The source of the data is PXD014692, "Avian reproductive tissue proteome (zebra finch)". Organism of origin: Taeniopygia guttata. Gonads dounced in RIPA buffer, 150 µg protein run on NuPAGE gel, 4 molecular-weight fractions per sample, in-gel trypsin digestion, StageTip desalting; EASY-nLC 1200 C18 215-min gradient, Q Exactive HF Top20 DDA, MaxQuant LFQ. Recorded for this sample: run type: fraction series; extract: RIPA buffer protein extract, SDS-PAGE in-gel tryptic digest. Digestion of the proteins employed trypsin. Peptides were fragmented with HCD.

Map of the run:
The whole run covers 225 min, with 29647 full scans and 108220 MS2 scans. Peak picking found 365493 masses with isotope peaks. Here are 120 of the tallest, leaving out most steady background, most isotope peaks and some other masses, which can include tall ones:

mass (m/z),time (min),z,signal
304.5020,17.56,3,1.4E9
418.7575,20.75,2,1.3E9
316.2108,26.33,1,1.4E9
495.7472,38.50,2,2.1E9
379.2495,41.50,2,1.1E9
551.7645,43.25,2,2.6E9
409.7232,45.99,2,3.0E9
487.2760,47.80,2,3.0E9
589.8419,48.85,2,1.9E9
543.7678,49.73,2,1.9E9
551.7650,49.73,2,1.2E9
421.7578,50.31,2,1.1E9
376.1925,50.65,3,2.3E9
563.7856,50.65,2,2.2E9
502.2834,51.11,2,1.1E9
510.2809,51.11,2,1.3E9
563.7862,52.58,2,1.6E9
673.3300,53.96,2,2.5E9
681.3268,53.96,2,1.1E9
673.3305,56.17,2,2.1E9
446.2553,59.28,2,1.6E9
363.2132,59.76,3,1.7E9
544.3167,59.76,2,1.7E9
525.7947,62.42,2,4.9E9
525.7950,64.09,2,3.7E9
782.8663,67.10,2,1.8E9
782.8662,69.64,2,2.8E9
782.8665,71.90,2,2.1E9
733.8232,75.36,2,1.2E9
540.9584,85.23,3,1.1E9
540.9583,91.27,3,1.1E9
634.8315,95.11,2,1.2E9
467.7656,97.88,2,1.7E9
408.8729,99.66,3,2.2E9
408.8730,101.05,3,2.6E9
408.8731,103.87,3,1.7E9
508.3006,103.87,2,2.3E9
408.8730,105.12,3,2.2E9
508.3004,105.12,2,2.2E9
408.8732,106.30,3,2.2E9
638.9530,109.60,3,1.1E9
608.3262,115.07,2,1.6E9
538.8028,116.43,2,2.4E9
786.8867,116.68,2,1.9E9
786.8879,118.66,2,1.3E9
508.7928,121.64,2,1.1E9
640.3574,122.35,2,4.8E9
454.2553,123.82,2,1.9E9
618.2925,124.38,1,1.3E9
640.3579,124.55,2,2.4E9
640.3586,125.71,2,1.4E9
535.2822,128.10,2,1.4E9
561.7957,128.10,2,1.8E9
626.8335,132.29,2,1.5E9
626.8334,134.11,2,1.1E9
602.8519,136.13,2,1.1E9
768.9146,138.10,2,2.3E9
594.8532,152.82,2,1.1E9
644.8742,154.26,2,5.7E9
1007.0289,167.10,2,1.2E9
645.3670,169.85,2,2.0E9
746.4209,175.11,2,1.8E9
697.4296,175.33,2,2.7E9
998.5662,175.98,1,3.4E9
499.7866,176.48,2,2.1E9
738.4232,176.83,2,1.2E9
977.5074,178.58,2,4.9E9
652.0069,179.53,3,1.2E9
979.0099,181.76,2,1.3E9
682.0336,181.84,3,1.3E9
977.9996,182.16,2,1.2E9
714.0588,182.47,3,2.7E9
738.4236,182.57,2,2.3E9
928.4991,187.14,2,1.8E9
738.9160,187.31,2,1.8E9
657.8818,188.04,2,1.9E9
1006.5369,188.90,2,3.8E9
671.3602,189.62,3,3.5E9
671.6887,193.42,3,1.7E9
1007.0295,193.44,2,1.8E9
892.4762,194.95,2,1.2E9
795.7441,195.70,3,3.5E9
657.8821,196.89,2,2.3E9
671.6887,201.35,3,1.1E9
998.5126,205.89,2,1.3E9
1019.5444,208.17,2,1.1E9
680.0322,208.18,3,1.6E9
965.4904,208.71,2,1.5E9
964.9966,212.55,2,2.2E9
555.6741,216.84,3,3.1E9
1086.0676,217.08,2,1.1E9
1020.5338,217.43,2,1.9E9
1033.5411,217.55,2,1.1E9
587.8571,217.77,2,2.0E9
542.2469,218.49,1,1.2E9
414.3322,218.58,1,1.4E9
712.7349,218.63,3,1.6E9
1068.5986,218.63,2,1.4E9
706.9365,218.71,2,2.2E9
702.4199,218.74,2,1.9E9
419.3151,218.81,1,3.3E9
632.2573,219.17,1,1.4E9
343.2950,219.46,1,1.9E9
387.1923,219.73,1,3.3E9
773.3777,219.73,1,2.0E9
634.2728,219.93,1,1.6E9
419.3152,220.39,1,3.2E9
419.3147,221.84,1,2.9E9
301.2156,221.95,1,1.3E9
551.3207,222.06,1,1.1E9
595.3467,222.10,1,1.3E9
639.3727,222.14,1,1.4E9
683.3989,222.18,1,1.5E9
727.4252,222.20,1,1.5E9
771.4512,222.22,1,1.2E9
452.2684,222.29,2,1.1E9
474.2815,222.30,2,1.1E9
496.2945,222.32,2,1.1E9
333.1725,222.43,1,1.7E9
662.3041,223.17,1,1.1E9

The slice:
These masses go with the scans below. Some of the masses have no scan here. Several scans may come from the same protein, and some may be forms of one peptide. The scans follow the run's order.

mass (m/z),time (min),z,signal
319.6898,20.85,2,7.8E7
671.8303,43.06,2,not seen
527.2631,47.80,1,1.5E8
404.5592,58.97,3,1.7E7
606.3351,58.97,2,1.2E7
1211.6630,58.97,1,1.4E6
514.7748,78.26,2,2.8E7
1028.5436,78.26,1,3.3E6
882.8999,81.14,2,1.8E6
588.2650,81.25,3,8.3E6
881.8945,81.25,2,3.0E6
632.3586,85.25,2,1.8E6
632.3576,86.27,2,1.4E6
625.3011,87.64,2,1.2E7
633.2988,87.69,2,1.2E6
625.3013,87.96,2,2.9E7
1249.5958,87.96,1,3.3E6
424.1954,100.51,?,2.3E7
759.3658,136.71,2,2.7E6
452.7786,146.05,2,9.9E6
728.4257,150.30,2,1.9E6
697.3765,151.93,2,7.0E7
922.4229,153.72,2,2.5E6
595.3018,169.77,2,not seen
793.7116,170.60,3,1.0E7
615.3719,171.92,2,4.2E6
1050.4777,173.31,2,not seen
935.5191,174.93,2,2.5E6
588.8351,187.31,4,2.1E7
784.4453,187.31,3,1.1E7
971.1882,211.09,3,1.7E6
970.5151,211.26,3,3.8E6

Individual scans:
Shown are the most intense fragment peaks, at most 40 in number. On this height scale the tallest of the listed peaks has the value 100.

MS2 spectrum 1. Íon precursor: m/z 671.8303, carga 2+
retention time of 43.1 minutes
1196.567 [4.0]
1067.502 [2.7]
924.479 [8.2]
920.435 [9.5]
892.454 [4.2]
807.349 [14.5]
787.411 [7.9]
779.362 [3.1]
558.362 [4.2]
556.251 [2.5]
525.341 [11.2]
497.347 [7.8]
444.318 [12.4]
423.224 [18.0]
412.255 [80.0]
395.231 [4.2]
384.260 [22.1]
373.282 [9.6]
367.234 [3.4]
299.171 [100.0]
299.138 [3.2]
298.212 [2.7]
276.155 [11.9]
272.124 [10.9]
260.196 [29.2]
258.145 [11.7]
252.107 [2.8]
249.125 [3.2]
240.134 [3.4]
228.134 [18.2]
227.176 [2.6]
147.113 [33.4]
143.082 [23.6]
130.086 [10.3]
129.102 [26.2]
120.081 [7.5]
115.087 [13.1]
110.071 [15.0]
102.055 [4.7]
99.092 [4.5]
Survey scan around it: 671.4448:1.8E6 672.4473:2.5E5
Assigned peaks: y1 147.113; y2 276.155; y3 423.224; y6 787.411; b2 143.082; b3 272.124; b5 556.251; b7 807.349; b8 920.435; b9 1067.502; y1-H2O 129.102; y1-NH3 130.086; y2-H2O 258.145; a2 115.087; a7 779.362; immonium E 102.055; immonium H 110.071; immonium F 120.081
Hits: {"AAEFHNHIFEK": "99%"}
From: 14 kDa phosphohistidine phosphatase (LOC100189978, B5FXA3)

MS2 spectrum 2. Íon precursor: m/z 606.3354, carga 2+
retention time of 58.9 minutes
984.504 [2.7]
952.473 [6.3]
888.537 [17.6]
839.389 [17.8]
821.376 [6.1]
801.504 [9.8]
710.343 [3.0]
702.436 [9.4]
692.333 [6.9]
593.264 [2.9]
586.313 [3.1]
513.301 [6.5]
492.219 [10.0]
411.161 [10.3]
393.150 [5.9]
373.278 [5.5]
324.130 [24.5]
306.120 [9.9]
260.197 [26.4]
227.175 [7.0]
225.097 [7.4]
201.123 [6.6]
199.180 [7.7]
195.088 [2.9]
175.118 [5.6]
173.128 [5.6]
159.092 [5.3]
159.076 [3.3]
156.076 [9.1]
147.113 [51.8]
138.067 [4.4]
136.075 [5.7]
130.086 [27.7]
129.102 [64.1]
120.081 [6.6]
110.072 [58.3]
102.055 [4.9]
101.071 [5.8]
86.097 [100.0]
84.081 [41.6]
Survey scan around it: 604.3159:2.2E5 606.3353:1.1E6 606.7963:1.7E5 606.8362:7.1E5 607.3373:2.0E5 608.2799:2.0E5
Assigned peaks: y1 147.113; y2 260.197; y3 373.278; y6 702.436; y7 801.504; y8 888.537; y9^2 513.301; b3 324.130; b4 411.161; b7 710.343; b8 839.389; b9 952.473; y1-H2O 129.102; y1-NH3 130.086; b3-H2O 306.120; b4-H2O 393.150; b5-H2O 492.219; b6-H2O 593.264; b7-H2O 692.333; b8-H2O 821.376; a2 159.076; internal VT-CO 173.128; internal IL-CO 199.180; internal VT 201.123; internal HS 225.097; internal IL 227.175; immonium K-NH3 84.081; immonium L/I 86.097; immonium E 102.055; immonium H 110.072
Hits: {"ADHSVTVEILK": "99%"}
From: 14 kDa phosphohistidine phosphatase (LOC100189978, B5FXA3)

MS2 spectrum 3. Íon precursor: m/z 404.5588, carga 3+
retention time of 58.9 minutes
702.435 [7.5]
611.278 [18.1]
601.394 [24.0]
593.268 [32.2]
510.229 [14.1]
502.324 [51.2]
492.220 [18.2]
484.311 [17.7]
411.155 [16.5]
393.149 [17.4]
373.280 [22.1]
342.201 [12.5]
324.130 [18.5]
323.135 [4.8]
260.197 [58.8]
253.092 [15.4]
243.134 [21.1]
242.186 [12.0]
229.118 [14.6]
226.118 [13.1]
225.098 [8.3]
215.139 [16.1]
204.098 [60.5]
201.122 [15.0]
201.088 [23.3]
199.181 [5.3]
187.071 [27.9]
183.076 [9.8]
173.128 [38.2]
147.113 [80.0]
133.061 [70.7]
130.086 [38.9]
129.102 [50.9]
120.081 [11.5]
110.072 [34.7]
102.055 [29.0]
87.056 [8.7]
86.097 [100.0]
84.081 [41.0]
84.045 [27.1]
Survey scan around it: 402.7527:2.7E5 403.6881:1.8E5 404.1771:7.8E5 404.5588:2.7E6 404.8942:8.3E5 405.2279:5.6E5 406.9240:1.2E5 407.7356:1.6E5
The same neutral mass as scan 2, in a different charge state and at about the same time. Recurring here: scan 2's b3, y1, y2, y3 and y6.
Assigned peaks: y1 147.113; y2 260.197; y3 373.280; y4 502.324; y5 601.394; y6 702.435; b2 187.071; b3 324.130; b5 510.229; b6 611.278; y1-H2O 129.102; y1-NH3 130.086; y2-H2O 242.186; y4-H2O 484.311; b4-H2O 393.149; b5-H2O 492.220; b6-H2O 593.268; internal VT-CO 173.128; internal VT 201.122; internal EI-CO 215.139; internal HS 225.098; internal VE 229.118; internal EI 243.134; internal DH 253.092; internal VEI 342.201; immonium E-H2O 84.045; immonium K-NH3 84.081; immonium L/I 86.097; immonium E 102.055; immonium H 110.072
Hits: {"ADHSVTVEILK": "99%"}
From: 14 kDa phosphohistidine phosphatase (LOC100189978, B5FXA3)

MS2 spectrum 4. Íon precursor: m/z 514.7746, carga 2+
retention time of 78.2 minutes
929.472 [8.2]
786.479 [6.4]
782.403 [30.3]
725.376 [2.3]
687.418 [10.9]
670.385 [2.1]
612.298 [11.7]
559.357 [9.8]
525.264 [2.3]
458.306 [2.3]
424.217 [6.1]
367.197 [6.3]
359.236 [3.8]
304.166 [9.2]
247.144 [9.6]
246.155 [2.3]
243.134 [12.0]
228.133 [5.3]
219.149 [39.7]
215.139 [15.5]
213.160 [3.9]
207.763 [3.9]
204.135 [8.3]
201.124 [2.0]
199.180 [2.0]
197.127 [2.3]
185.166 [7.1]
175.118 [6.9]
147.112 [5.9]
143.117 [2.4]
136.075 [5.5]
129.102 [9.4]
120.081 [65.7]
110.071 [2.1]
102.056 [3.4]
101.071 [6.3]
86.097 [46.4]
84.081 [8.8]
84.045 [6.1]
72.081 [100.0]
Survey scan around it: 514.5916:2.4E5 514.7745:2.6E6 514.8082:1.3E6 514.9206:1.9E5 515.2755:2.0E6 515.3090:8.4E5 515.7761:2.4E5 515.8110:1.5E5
Assigned peaks: y1 147.112; y2 204.135; y3 367.197; y4 424.217; y5 525.264; y6 612.298; y7 725.376; y8 782.403; y9 929.472; b2 247.144; b3 304.166; y1-H2O 129.102; a2 219.149; internal LS 201.124; immonium V 72.081; immonium K-NH3 84.081; immonium L/I 86.097; immonium F 120.081; immonium Y 136.075
Hits: {"VFGLSTGYGK": "99%"}
From: 14 kDa phosphohistidine phosphatase (LOC100189978, B5FXA3)
Probable co-eluting peptide: ELVQTVLAR, 2+, precursor 514.81. Ions: y1 175.118; b2 243.134; y2 246.155; y4 458.306; y5 559.357; y6 687.418; y7 786.479

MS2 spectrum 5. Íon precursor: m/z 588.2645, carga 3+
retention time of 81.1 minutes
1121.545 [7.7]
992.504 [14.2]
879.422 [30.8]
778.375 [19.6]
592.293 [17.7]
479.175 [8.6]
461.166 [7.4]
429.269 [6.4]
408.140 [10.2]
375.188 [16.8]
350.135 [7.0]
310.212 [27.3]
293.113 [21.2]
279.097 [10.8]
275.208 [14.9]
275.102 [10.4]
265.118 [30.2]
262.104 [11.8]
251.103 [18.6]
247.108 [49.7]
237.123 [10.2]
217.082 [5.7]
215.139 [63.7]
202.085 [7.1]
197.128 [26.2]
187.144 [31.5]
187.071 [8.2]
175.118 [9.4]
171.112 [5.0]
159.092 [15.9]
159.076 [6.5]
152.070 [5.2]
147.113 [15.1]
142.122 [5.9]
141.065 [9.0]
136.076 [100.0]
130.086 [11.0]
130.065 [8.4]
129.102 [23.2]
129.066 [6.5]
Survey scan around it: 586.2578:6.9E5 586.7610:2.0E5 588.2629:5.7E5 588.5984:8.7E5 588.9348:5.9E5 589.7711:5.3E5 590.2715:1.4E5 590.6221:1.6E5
Assigned peaks: y1 147.113; y2 275.208; y5 592.293; y6 778.375; y7 879.422; y8 992.504; y9 1121.545; b2 293.113; b4 479.175; y1-H2O 129.102; y1-NH3 130.086; b2-H2O 275.102; b4-H2O 461.166; a2 265.118; internal AD-CO 159.076; internal AD 187.071; internal IT-CO 187.144; internal IT-H2O 197.128; internal IT 215.139; internal DY-CO 251.103; internal DY 279.097; internal YAD 350.135; internal DYE 408.140; immonium Y 136.076; immonium W 159.092
Hits: {"EYADYEITWSDDKK": "99%"}
From: 14 kDa phosphohistidine phosphatase (LOC100189978, B5FXA3)

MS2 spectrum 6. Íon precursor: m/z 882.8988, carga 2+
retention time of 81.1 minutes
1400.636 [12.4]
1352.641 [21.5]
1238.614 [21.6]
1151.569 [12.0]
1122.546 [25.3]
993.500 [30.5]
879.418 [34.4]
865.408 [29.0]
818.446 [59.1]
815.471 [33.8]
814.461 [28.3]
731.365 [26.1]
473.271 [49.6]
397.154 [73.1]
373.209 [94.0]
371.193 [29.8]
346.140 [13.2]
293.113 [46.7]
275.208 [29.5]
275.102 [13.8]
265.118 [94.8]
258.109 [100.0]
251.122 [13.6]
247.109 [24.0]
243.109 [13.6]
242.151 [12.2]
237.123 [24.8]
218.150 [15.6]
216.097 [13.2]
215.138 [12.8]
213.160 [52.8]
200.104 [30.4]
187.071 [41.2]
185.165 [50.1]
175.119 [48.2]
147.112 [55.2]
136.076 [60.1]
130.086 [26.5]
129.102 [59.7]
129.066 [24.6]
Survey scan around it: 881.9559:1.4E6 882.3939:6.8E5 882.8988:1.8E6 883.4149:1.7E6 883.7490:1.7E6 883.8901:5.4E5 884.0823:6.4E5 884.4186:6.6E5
Assigned peaks: y1 147.112; y2 275.208; y7 879.418; b2 293.113; y1-H2O 129.102; y1-NH3 130.086; y3-NH3 373.209; b2-H2O 275.102; b3-H2O 346.140; a2 265.118; immonium Y 136.076
Hits: {"EYADYEITWSDDKK at M+2": "75%"}
From: 14 kDa phosphohistidine phosphatase (LOC100189978, B5FXA3), if the peptide is right

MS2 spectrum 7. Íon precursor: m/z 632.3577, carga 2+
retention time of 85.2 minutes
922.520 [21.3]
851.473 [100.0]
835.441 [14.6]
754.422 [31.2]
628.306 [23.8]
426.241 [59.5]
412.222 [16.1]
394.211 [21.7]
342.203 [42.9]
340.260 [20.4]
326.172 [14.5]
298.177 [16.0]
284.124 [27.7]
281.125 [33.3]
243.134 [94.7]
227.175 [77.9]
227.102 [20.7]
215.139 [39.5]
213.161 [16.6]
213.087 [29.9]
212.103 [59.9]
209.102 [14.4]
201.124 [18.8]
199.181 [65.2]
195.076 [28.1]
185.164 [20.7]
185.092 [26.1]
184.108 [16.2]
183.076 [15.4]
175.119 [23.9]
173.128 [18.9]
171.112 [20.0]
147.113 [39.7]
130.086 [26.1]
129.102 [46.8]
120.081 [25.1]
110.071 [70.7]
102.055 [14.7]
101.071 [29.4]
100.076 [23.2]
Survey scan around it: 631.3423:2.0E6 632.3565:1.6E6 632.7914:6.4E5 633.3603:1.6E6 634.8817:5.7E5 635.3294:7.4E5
Assigned peaks: y1 175.119; y7 754.422; y8 851.473; y8^2 426.241; y9 922.520; b2 243.134; b3 342.203; a2 215.139; immonium Q 101.071; immonium E 102.055
Hits: {"LEVAPPSPGQLR": "90%"}
From: Transmembrane protein 65 (TMEM65, A0A674GJ67)

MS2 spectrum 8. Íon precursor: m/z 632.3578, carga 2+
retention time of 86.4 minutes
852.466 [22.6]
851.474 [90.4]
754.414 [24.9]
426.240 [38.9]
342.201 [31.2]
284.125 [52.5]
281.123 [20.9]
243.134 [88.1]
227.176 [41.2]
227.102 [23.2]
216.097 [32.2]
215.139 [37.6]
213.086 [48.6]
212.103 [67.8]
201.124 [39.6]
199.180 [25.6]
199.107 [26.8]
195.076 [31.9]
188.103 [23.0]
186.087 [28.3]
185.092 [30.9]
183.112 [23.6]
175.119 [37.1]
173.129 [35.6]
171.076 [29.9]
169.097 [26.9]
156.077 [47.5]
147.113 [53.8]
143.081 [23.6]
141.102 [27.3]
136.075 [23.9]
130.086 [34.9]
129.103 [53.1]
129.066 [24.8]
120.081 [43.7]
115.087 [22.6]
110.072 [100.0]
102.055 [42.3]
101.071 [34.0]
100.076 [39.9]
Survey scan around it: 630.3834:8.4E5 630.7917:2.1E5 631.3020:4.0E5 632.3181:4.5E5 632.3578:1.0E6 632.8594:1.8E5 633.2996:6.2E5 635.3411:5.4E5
The same precursor as scan 7. Shared peaks include that scan's b2, b3, y1, y7, y8 and y8^2.
Assigned peaks: y1 175.119; y7 754.414; y8 851.474; y8^2 426.240; b2 243.134; b3 342.201; a2 215.139; immonium Q 101.071; immonium E 102.055
Hits: {"LEVAPPSPGQLR": "90%"}
From: Transmembrane protein 65 (TMEM65, A0A674GJ67)

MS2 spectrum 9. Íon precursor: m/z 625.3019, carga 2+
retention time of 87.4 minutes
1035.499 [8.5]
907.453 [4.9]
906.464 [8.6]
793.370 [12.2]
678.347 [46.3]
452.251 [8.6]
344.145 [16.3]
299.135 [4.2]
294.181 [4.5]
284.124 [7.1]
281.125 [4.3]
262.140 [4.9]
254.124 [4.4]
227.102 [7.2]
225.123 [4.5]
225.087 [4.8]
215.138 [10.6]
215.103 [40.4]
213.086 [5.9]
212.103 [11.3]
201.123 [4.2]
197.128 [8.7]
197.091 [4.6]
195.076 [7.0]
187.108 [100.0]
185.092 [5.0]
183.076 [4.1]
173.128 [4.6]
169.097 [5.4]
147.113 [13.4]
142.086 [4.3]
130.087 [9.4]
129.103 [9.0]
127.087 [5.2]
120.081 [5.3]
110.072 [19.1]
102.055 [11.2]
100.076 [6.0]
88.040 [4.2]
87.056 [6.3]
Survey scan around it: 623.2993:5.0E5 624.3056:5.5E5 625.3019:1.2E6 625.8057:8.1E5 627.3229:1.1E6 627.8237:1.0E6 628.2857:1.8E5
Assigned peaks: y1 147.113; y2 294.181; y4 452.251; y6 678.347; y7 793.370; y8 906.464; y9 1035.499; b2 215.103; b3 344.145; y1-H2O 129.103; y1-NH3 130.087; b2-H2O 197.091; a1 88.040; a2 187.108; internal DP-CO 185.092; internal DP 213.086; internal PE 227.102; internal PEG 284.124; immonium E 102.055; immonium F 120.081
Hits: {"DVEIDPEGTFK": "99%"}
From: 14 kDa phosphohistidine phosphatase (LOC100189978, B5FXA3)

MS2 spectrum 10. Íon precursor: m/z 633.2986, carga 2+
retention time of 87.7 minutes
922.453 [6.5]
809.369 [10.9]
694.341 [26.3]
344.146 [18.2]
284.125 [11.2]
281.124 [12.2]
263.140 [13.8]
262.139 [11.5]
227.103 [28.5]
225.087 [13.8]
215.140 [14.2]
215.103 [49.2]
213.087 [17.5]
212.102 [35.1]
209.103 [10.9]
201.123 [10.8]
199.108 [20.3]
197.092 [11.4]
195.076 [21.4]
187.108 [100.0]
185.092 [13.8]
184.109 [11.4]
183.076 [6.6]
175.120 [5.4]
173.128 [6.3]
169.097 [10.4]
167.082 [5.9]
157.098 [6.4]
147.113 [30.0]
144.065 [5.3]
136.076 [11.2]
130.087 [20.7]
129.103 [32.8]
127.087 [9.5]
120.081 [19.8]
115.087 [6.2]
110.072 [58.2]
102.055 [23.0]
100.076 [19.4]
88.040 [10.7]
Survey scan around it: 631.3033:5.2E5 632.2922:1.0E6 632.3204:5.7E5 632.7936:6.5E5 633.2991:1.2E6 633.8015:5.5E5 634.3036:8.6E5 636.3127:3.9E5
Relative to scan 9, the neutral mass is about 15.99 Da heavier. Shared peaks include scan 9's b2, b3 and y1. Moved by the same mass: scan 9's y6 to 694.341, y7 to 809.369, y8 to 922.453.
Assigned peaks: y1 147.113; y6 694.341; y7 809.369; y8 922.453; b2 215.103; b3 344.146; y1-H2O 129.103; y1-NH3 130.087; b2-H2O 197.092; a1 88.040; a2 187.108; immonium E 102.055; immonium F 120.081
Hits: {"DVEIDP[Oxidation]EGTFK": "70%"}
From: 14 kDa phosphohistidine phosphatase (LOC100189978, B5FXA3), if the peptide is right

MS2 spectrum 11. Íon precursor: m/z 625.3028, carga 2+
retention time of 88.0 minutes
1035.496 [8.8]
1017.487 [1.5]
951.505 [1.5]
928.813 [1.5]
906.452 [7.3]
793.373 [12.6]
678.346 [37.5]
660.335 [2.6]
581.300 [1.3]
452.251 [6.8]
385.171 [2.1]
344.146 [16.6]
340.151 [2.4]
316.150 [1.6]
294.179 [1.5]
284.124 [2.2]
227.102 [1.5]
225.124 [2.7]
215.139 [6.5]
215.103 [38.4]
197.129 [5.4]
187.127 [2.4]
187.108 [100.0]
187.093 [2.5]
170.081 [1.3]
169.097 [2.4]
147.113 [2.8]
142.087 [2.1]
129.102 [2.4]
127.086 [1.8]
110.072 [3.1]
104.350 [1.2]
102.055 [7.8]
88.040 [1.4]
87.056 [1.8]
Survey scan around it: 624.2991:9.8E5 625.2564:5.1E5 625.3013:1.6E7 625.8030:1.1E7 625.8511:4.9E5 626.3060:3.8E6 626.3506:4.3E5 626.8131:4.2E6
Same precursor as scan 9. Shared peaks include scan 9's b3, y1, y2, y4, y6, y7, y8 and y9.
Assigned peaks: y1 147.113; y2 294.179; y4 452.251; y6 678.346; y7 793.373; y8 906.452; y9 1035.496; b2 215.103; b3 344.146; y1-H2O 129.102; y6-H2O 660.335; y9-H2O 1017.487; a1 88.040; a2 187.108; a3 316.150; internal PE 227.102; internal PEG 284.124; internal PEGT 385.171; immonium E 102.055
Hits: {"DVEIDPEGTFK": "99%"}
From: 14 kDa phosphohistidine phosphatase (LOC100189978, B5FXA3)

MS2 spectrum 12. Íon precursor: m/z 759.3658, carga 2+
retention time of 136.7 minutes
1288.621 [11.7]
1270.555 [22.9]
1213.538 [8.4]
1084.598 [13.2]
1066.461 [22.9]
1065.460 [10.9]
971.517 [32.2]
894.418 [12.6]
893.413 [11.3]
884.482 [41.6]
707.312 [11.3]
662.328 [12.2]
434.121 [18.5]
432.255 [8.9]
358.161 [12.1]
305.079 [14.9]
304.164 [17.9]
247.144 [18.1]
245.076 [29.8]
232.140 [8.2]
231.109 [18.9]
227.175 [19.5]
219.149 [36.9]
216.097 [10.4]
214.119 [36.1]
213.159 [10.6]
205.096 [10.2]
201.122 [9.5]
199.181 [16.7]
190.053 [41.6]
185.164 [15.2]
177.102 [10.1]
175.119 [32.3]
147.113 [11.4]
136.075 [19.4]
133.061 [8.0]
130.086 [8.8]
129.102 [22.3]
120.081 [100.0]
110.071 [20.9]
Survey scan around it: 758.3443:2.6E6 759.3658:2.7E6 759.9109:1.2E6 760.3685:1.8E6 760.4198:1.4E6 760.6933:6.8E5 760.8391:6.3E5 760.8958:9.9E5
Assigned peaks: y1 175.119; y7 884.482; y8 971.517; y9 1084.598; b1 190.053; b2 305.079; b3 434.121; internal DEL 358.161
Hits: {"[Acetyl]-M[Oxidation]DELSPEEIQLR": "90%"}
From: Synaptosomal-associated protein (SNAP23, A0A674HU13)
Probable co-eluting peptide: VFGFGDSVC[Carbamidomethyl]DSLGR, 2+, precursor 758.35. Ions: y2 232.140; b2 247.144; b3 304.164; y4 432.255; y6 707.312; y8 893.413; y10 1065.460

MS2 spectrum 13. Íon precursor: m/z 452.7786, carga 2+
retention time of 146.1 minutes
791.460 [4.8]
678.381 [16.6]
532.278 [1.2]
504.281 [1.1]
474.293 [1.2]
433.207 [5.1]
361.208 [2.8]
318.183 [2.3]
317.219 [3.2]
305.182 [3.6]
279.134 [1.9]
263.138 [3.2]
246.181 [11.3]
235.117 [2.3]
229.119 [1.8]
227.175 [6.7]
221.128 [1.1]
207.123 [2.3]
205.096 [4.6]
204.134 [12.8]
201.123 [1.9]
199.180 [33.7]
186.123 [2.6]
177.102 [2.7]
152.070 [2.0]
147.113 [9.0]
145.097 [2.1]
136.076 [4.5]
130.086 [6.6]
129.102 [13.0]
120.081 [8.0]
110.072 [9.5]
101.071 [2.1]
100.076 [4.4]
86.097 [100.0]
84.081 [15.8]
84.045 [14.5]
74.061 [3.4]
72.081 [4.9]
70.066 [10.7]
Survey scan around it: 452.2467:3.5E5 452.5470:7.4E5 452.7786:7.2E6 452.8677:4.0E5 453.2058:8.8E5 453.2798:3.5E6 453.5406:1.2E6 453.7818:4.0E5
Assigned peaks: y1 147.113; y2 246.181; y3 361.208; y4 474.293; y6 678.381; y7 791.460; b2 227.175; y1-H2O 129.102; y1-NH3 130.086; a2 199.180; internal GF-CO 177.102; internal LD-CO 201.123; internal GF 205.096; internal LD 229.119; internal LGF 318.183; internal GFLD 433.207; immonium V 72.081; immonium K-NH3 84.081; immonium L/I 86.097; immonium F 120.081
Hits: {"LLGFLDVK": "99%"}
From: Cytochrome c oxidase assembly protein COX20, mitochondrial (DESI2, A0A674GT79)

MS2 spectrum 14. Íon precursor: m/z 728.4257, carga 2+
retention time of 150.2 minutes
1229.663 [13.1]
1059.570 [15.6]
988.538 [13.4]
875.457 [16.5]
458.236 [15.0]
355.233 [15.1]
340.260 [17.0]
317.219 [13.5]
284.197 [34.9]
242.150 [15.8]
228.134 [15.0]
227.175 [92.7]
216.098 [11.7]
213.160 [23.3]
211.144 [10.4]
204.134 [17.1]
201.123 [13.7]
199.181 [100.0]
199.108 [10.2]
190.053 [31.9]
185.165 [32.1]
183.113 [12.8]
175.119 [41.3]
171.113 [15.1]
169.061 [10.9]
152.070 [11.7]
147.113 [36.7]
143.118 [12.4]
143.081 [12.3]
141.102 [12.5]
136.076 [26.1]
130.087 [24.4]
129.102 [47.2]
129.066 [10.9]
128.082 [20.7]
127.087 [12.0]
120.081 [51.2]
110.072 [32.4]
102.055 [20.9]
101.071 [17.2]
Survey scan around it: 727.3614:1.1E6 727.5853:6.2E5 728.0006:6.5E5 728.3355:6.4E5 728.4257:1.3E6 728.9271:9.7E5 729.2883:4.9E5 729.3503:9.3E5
Assigned peaks: y1 147.113; y3 317.219; y9 988.538; y10 1059.570; b2 227.175; b3 284.197; y1-H2O 129.102; y1-NH3 130.087; a2 199.181; internal GLA 242.150; internal LGLA 355.233; immonium Q 101.071; immonium E 102.055
Hits: {"ILGLAIESQDVGIK": "99%"}
From: Synaptosomal-associated protein (SNAP23, A0A674HU13)

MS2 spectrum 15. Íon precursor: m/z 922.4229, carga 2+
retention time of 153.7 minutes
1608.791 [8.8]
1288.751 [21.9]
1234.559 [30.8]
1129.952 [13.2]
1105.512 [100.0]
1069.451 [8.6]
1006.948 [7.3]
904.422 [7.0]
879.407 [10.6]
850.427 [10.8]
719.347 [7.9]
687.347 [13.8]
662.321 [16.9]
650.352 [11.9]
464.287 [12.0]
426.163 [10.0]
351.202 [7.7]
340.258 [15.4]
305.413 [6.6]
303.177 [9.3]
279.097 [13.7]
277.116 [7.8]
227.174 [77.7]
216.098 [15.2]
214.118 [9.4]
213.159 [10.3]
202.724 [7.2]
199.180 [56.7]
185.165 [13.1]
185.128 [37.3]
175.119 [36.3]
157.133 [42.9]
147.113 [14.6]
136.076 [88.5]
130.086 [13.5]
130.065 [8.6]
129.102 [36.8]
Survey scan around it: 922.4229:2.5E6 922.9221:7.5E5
Assigned peaks: y1 147.113; y3 351.202; y4 464.287; y6 650.352; y10 1105.512; y11 1234.559; b2 185.128; y1-H2O 129.102; y1-NH3 130.086; a2 157.133; internal FE 277.116; internal YD 279.097; internal YDF 426.163; immonium Y 136.076
Hits: {"ALYDFEPENDGELGFK": "99%"}
From: Endophilin-A2 (A0A674GDD5)

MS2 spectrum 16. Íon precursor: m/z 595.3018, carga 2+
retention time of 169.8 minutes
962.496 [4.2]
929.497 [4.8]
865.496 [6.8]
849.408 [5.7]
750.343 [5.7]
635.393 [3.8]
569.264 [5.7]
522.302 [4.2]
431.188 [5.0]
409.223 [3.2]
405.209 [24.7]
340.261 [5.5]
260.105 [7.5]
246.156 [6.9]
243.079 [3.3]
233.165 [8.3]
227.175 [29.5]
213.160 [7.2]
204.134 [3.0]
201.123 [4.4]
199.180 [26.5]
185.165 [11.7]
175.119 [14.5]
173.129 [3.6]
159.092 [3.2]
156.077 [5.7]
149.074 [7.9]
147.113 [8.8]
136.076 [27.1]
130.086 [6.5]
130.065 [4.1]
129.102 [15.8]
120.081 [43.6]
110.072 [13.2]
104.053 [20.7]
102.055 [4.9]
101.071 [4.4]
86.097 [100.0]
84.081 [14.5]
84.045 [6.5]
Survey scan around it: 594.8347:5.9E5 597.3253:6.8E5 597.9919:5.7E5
Assigned peaks: y1 175.119; y3 409.223; y4 522.302; y5 635.393; y7 929.497; b2 260.105; y7-CH4SO 865.496; b2-NH3 243.079; internal LL-CO 199.180; internal LL 227.175; immonium Q-NH3 84.045; immonium L/I 86.097; immonium Q 101.071; immonium M 104.053; immonium F 120.081
Hits: {"MQFM[Oxidation]LLFSR at M+1": "70%"}
From: AP complex subunit sigma (AP1S2, H0ZC90), if the peptide is right

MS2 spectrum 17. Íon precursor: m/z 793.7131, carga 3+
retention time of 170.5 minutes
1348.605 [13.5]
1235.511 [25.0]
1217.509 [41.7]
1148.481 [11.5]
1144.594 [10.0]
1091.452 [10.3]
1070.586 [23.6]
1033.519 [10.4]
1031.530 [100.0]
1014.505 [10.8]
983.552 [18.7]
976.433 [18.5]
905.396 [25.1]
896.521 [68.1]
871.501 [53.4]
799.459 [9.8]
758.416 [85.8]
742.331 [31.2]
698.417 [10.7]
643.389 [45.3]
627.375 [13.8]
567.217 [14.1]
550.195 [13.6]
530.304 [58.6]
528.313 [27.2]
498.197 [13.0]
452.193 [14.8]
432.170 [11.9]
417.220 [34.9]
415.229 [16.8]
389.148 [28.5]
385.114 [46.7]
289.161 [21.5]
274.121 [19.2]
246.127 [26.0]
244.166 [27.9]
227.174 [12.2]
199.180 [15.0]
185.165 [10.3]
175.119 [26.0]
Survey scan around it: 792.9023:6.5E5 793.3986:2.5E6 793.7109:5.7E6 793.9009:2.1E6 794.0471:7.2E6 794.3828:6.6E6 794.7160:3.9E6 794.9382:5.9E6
Assigned peaks: y1 175.119; y2 289.161; y3 417.220; y4 530.304; y5 643.389; y6 758.416; y7 871.501; y8 1031.530; b3 432.170; b6 742.331; b7 905.396; b8 976.433; b9 1091.452; b10 1148.481; b11 1235.511; b12 1348.605; y8-NH3 1014.505; b11-H2O 1217.509; internal IL-CO 199.180; internal IL 227.174; internal IC[Carbamidomethyl]-CO 246.127; internal IC[Carbamidomethyl] 274.121; internal C[Carbamidomethyl]LD 389.148
Hits: {"M[Oxidation]FHPNVYADGSIC[Carbamidomethyl]LDILQNR": "98%"}
From: Solute carrier family 25 member 5 (UBE2A, H0YYP4)

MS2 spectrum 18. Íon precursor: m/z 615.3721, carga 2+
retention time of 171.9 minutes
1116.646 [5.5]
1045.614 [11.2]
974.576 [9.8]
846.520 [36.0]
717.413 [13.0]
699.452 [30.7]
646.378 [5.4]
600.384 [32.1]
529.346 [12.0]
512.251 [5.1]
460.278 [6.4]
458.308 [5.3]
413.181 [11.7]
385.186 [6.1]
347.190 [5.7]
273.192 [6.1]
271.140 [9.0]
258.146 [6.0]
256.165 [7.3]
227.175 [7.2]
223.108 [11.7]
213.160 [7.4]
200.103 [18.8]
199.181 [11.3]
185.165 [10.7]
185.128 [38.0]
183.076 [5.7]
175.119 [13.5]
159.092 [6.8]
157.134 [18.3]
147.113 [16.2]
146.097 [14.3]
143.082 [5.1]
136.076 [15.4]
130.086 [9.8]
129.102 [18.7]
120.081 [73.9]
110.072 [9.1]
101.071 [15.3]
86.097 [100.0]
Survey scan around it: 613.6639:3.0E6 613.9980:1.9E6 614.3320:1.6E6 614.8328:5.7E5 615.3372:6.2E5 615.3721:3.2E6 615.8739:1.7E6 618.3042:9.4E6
Assigned peaks: y1 175.119; y4 458.308; y5 529.346; y6 600.384; y7 699.452; y8 846.520; y9 974.576; y10 1045.614; y11 1116.646; b2 185.128; b3 256.165; a2 157.134; internal AA 143.082; internal VL-CO 185.165; internal AQ 200.103; internal VL 213.160; internal AAQ 271.140; immonium L/I 86.097; immonium Q 101.071; immonium F 120.081
Hits: {"IAAQFVAAVLAR": "99%"}
From: Aquaporin (H0ZS25)

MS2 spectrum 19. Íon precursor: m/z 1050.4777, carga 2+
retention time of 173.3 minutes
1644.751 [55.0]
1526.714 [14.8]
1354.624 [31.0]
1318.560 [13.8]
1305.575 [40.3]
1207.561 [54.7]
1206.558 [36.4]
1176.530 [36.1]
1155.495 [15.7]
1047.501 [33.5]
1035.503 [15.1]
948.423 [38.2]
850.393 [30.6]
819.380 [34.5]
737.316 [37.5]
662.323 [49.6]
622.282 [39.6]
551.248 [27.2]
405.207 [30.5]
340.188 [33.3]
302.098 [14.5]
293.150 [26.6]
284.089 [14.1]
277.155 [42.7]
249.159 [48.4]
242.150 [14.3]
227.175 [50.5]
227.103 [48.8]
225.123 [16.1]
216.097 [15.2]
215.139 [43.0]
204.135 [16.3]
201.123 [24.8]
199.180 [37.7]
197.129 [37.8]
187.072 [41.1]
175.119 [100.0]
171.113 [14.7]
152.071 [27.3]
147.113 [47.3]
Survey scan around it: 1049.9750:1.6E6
Assigned peaks: y1 147.113; y5 551.248; y6 622.282; y7 737.316; y8 850.393; y12 1206.558; b2-H2O 225.123; a2 215.139; internal GED-H2O 284.089; internal GED 302.098; y12 iso1 1207.561
Hits: {"ELGEDSNFGDALLDAGESMK at M+2": "85%"}
From: Endophilin-A2 (A0A674GDD5)

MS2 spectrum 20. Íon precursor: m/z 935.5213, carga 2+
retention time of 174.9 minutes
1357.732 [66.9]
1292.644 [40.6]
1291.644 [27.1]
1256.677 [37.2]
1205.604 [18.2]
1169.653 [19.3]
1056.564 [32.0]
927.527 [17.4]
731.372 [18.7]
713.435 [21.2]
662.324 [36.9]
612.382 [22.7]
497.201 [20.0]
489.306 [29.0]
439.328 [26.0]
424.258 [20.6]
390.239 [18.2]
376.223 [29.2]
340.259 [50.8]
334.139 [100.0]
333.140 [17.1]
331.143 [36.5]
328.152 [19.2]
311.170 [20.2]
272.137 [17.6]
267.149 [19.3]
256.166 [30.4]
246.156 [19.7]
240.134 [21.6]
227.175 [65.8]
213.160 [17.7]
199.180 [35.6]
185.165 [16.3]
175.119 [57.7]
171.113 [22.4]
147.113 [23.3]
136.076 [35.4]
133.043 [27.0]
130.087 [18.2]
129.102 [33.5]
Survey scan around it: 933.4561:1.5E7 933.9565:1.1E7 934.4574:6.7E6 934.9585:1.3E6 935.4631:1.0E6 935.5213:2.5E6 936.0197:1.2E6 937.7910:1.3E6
Assigned peaks: none made
Hits: no confident match

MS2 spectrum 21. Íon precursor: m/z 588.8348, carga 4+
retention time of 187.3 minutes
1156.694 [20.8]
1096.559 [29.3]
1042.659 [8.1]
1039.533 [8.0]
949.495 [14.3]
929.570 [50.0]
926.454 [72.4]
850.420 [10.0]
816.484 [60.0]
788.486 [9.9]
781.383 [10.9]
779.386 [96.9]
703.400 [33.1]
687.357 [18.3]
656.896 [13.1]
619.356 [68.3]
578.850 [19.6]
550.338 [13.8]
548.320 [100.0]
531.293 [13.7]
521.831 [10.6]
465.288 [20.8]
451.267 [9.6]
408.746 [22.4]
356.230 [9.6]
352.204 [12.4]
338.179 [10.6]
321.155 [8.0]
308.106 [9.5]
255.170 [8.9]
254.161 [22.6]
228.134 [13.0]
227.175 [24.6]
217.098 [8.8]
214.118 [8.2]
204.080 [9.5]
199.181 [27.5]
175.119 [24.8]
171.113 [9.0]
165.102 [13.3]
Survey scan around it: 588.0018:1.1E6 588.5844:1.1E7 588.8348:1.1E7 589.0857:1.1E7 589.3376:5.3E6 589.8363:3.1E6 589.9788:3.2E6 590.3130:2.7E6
Assigned peaks: y7 816.484; y7^2 408.746; y8 929.570; y8^2 465.288; y9 1042.659; y9^2 521.831; b6-H2O 703.400; b6-H2O^2 352.204
Hits: {"HLSRQVEAMEKLINLTDILK at M+1": "60%"}
From: Phosphatidylinositol 4,5-bisphosphate 3-kinase catalytic subunit alpha isoform (PIK3CA, H0ZKH3), if the peptide is right

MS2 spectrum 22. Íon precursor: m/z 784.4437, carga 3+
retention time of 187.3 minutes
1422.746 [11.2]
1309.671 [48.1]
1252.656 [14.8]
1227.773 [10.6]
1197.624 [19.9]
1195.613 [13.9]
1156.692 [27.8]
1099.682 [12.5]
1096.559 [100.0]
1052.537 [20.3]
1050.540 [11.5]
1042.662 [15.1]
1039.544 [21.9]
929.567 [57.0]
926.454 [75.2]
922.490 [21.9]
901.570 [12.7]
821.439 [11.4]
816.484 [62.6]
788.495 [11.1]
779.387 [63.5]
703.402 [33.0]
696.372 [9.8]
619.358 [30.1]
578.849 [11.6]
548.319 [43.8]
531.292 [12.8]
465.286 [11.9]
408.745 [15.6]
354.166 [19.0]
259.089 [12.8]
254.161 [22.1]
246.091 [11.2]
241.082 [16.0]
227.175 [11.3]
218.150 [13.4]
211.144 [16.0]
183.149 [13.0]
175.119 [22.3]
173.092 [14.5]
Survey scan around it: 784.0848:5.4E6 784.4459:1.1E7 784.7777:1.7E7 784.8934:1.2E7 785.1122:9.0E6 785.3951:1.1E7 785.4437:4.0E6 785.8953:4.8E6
Assigned peaks: y7 816.484; y7^2 408.745; y8 929.567; y8^2 465.286; y9 1042.662; b9 1052.537; b11 1309.671; b12 1422.746; b6-H2O 703.402
Hits: {"HLSRQVEAMEKLINLTDILK": "60%"}
From: Phosphatidylinositol 4,5-bisphosphate 3-kinase catalytic subunit alpha isoform (PIK3CA, H0ZKH3), if the peptide is right

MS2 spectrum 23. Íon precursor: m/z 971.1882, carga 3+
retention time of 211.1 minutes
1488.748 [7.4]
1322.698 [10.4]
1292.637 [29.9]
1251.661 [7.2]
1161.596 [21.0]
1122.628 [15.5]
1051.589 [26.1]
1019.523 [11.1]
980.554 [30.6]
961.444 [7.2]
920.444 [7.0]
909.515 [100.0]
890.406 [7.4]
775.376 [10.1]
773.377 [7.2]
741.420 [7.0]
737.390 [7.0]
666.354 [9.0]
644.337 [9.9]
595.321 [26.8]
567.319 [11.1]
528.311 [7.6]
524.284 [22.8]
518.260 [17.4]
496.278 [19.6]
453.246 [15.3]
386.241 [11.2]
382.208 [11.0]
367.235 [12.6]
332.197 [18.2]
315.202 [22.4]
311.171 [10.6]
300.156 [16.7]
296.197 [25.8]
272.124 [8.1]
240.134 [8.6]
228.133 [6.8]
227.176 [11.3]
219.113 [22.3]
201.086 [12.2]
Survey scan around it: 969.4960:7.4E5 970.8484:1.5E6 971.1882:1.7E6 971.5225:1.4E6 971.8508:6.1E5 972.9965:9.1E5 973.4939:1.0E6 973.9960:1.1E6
Assigned peaks: y3 315.202; y4 386.241; y6 528.311; y9 741.420; y11 909.515; y12 980.554; y13 1051.589; y14 1122.628; y15 1251.661; y16 1322.698; b2 219.113; b3 332.197; b5 518.260; b8 773.377; b9 920.444; b10 1019.523; b12 1161.596; b13 1292.637; b15 1488.748; internal AE 201.086; internal AAP 240.134; internal AEA 272.124; internal PVV 296.197; internal LAD 300.156; internal AAAP 311.171; internal PVVA 367.235; internal PAAAA 382.208; internal PAAAAA 453.246; internal PVVAE 496.278
Hits: {"AFLADPSAFVAAMPVVAEAAAPAAAAAAAPAK at M+2": "99%"}
From: 60S acidic ribosomal protein P0 (RPLP0, H0ZGQ3)

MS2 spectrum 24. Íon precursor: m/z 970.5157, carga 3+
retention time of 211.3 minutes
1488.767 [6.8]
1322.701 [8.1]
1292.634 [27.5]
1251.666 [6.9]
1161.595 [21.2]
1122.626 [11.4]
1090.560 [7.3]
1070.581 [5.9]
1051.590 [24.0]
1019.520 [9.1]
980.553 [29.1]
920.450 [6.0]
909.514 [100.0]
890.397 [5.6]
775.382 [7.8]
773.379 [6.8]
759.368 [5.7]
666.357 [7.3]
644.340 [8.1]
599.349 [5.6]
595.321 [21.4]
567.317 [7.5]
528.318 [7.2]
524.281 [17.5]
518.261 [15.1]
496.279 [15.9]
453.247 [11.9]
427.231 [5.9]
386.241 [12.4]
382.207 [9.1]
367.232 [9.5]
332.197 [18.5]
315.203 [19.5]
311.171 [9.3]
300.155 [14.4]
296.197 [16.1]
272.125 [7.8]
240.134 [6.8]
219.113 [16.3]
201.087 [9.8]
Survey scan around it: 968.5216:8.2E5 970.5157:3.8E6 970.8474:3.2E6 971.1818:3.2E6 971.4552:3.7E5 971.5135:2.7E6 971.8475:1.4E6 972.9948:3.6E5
Assigned peaks: y3 315.203; y4 386.241; y6 528.318; y7 599.349; y11 909.514; y12 980.553; y13 1051.590; y14 1122.626; y15 1251.666; y16 1322.701; b2 219.113; b3 332.197; b5 518.261; b8 773.379; b9 920.450; b10 1019.520; b11 1090.560; b12 1161.595; b13 1292.634; b15 1488.767; internal AE 201.087; internal AAP 240.134; internal AEA 272.125; internal PVV 296.197; internal LAD 300.155; internal AAAP 311.171; internal PVVA 367.232; internal PAAAA 382.207; internal PAAAAA 453.247; internal PVVAE 496.279; internal PVVAEA 567.317
Hits: {"AFLADPSAFVAAMPVVAEAAAPAAAAAAAPAK": "99%"}
From: 60S acidic ribosomal protein P0 (RPLP0, H0ZGQ3)

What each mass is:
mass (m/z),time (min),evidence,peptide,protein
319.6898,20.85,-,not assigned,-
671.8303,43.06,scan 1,AAEFHNHIFEK,14 kDa phosphohistidine phosphatase (B5FXA3)
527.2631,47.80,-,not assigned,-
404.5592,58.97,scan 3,ADHSVTVEILK,14 kDa phosphohistidine phosphatase (B5FXA3)
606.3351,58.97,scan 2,ADHSVTVEILK,14 kDa phosphohistidine phosphatase (B5FXA3)
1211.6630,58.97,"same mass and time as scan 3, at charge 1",ADHSVTVEILK,14 kDa phosphohistidine phosphatase (B5FXA3)
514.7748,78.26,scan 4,VFGLSTGYGK,14 kDa phosphohistidine phosphatase (B5FXA3)
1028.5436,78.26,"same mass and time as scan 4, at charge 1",VFGLSTGYGK,14 kDa phosphohistidine phosphatase (B5FXA3)
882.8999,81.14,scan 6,EYADYEITWSDDKK at M+2 (uncertain),"14 kDa phosphohistidine phosphatase (B5FXA3), if the peptide is right"
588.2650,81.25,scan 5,EYADYEITWSDDKK,14 kDa phosphohistidine phosphatase (B5FXA3)
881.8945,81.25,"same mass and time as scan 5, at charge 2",EYADYEITWSDDKK,14 kDa phosphohistidine phosphatase (B5FXA3)
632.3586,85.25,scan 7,LEVAPPSPGQLR,TMEM65
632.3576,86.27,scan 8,LEVAPPSPGQLR,TMEM65
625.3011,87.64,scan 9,DVEIDPEGTFK,14 kDa phosphohistidine phosphatase (B5FXA3)
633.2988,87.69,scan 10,DVEIDP[Oxidation]EGTFK (uncertain),"14 kDa phosphohistidine phosphatase (B5FXA3), if the peptide is right"
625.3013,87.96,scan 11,DVEIDPEGTFK,14 kDa phosphohistidine phosphatase (B5FXA3)
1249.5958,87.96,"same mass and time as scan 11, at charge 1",DVEIDPEGTFK,14 kDa phosphohistidine phosphatase (B5FXA3)
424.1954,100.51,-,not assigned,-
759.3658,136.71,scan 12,[Acetyl]-M[Oxidation]DELSPEEIQLR,SNAP23
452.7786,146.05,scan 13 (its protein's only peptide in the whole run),LLGFLDVK,DESI2 (rests on one peptide)
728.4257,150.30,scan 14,ILGLAIESQDVGIK,SNAP23
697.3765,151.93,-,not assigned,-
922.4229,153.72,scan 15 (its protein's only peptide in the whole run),ALYDFEPENDGELGFK,Endophilin-A2 (A0A674GDD5) (rests on one peptide)
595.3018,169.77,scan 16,MQFM[Oxidation]LLFSR at M+1 (uncertain),"AP1S2, if the peptide is right"
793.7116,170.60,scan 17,M[Oxidation]FHPNVYADGSIC[Carbamidomethyl]LDILQNR,UBE2A
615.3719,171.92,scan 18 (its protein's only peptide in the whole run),IAAQFVAAVLAR,Aquaporin (H0ZS25) (rests on one peptide)
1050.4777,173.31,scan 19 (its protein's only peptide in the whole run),ELGEDSNFGDALLDAGESMK at M+2,Endophilin-A2 (A0A674GDD5) (rests on one peptide)
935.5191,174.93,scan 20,not assigned,-
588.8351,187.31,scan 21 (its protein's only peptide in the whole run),HLSRQVEAMEKLINLTDILK at M+1 (uncertain),"PIK3CA, if the peptide is right (rests on one peptide)"
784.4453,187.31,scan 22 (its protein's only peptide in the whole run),HLSRQVEAMEKLINLTDILK (uncertain),"PIK3CA, if the peptide is right (rests on one peptide)"
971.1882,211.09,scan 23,AFLADPSAFVAAMPVVAEAAAPAAAAAAAPAK at M+2,RPLP0
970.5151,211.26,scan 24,AFLADPSAFVAAMPVVAEAAAPAAAAAAAPAK,RPLP0

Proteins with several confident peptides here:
- Scans 1, 2, 3, 4, 5, 9 and 11: 5 peptides of 14 kDa phosphohistidine phosphatase (LOC100189978, B5FXA3). These scans cover residues 6-16, 39-49, 80-100 and 102-115 of its 115 residues. Scans 6 and 10 may belong here too.
- Scans 12 and 14: 2 peptides of Synaptosomal-associated protein (SNAP23, A0A674HU13). These scans cover residues 1-12 and 27-40 of its 219 residues.
- Scans 15 and 19: 2 peptides of Endophilin-A2 (A0A674GDD5). These scans cover residues 103-122 and 312-327 of its 367 residues.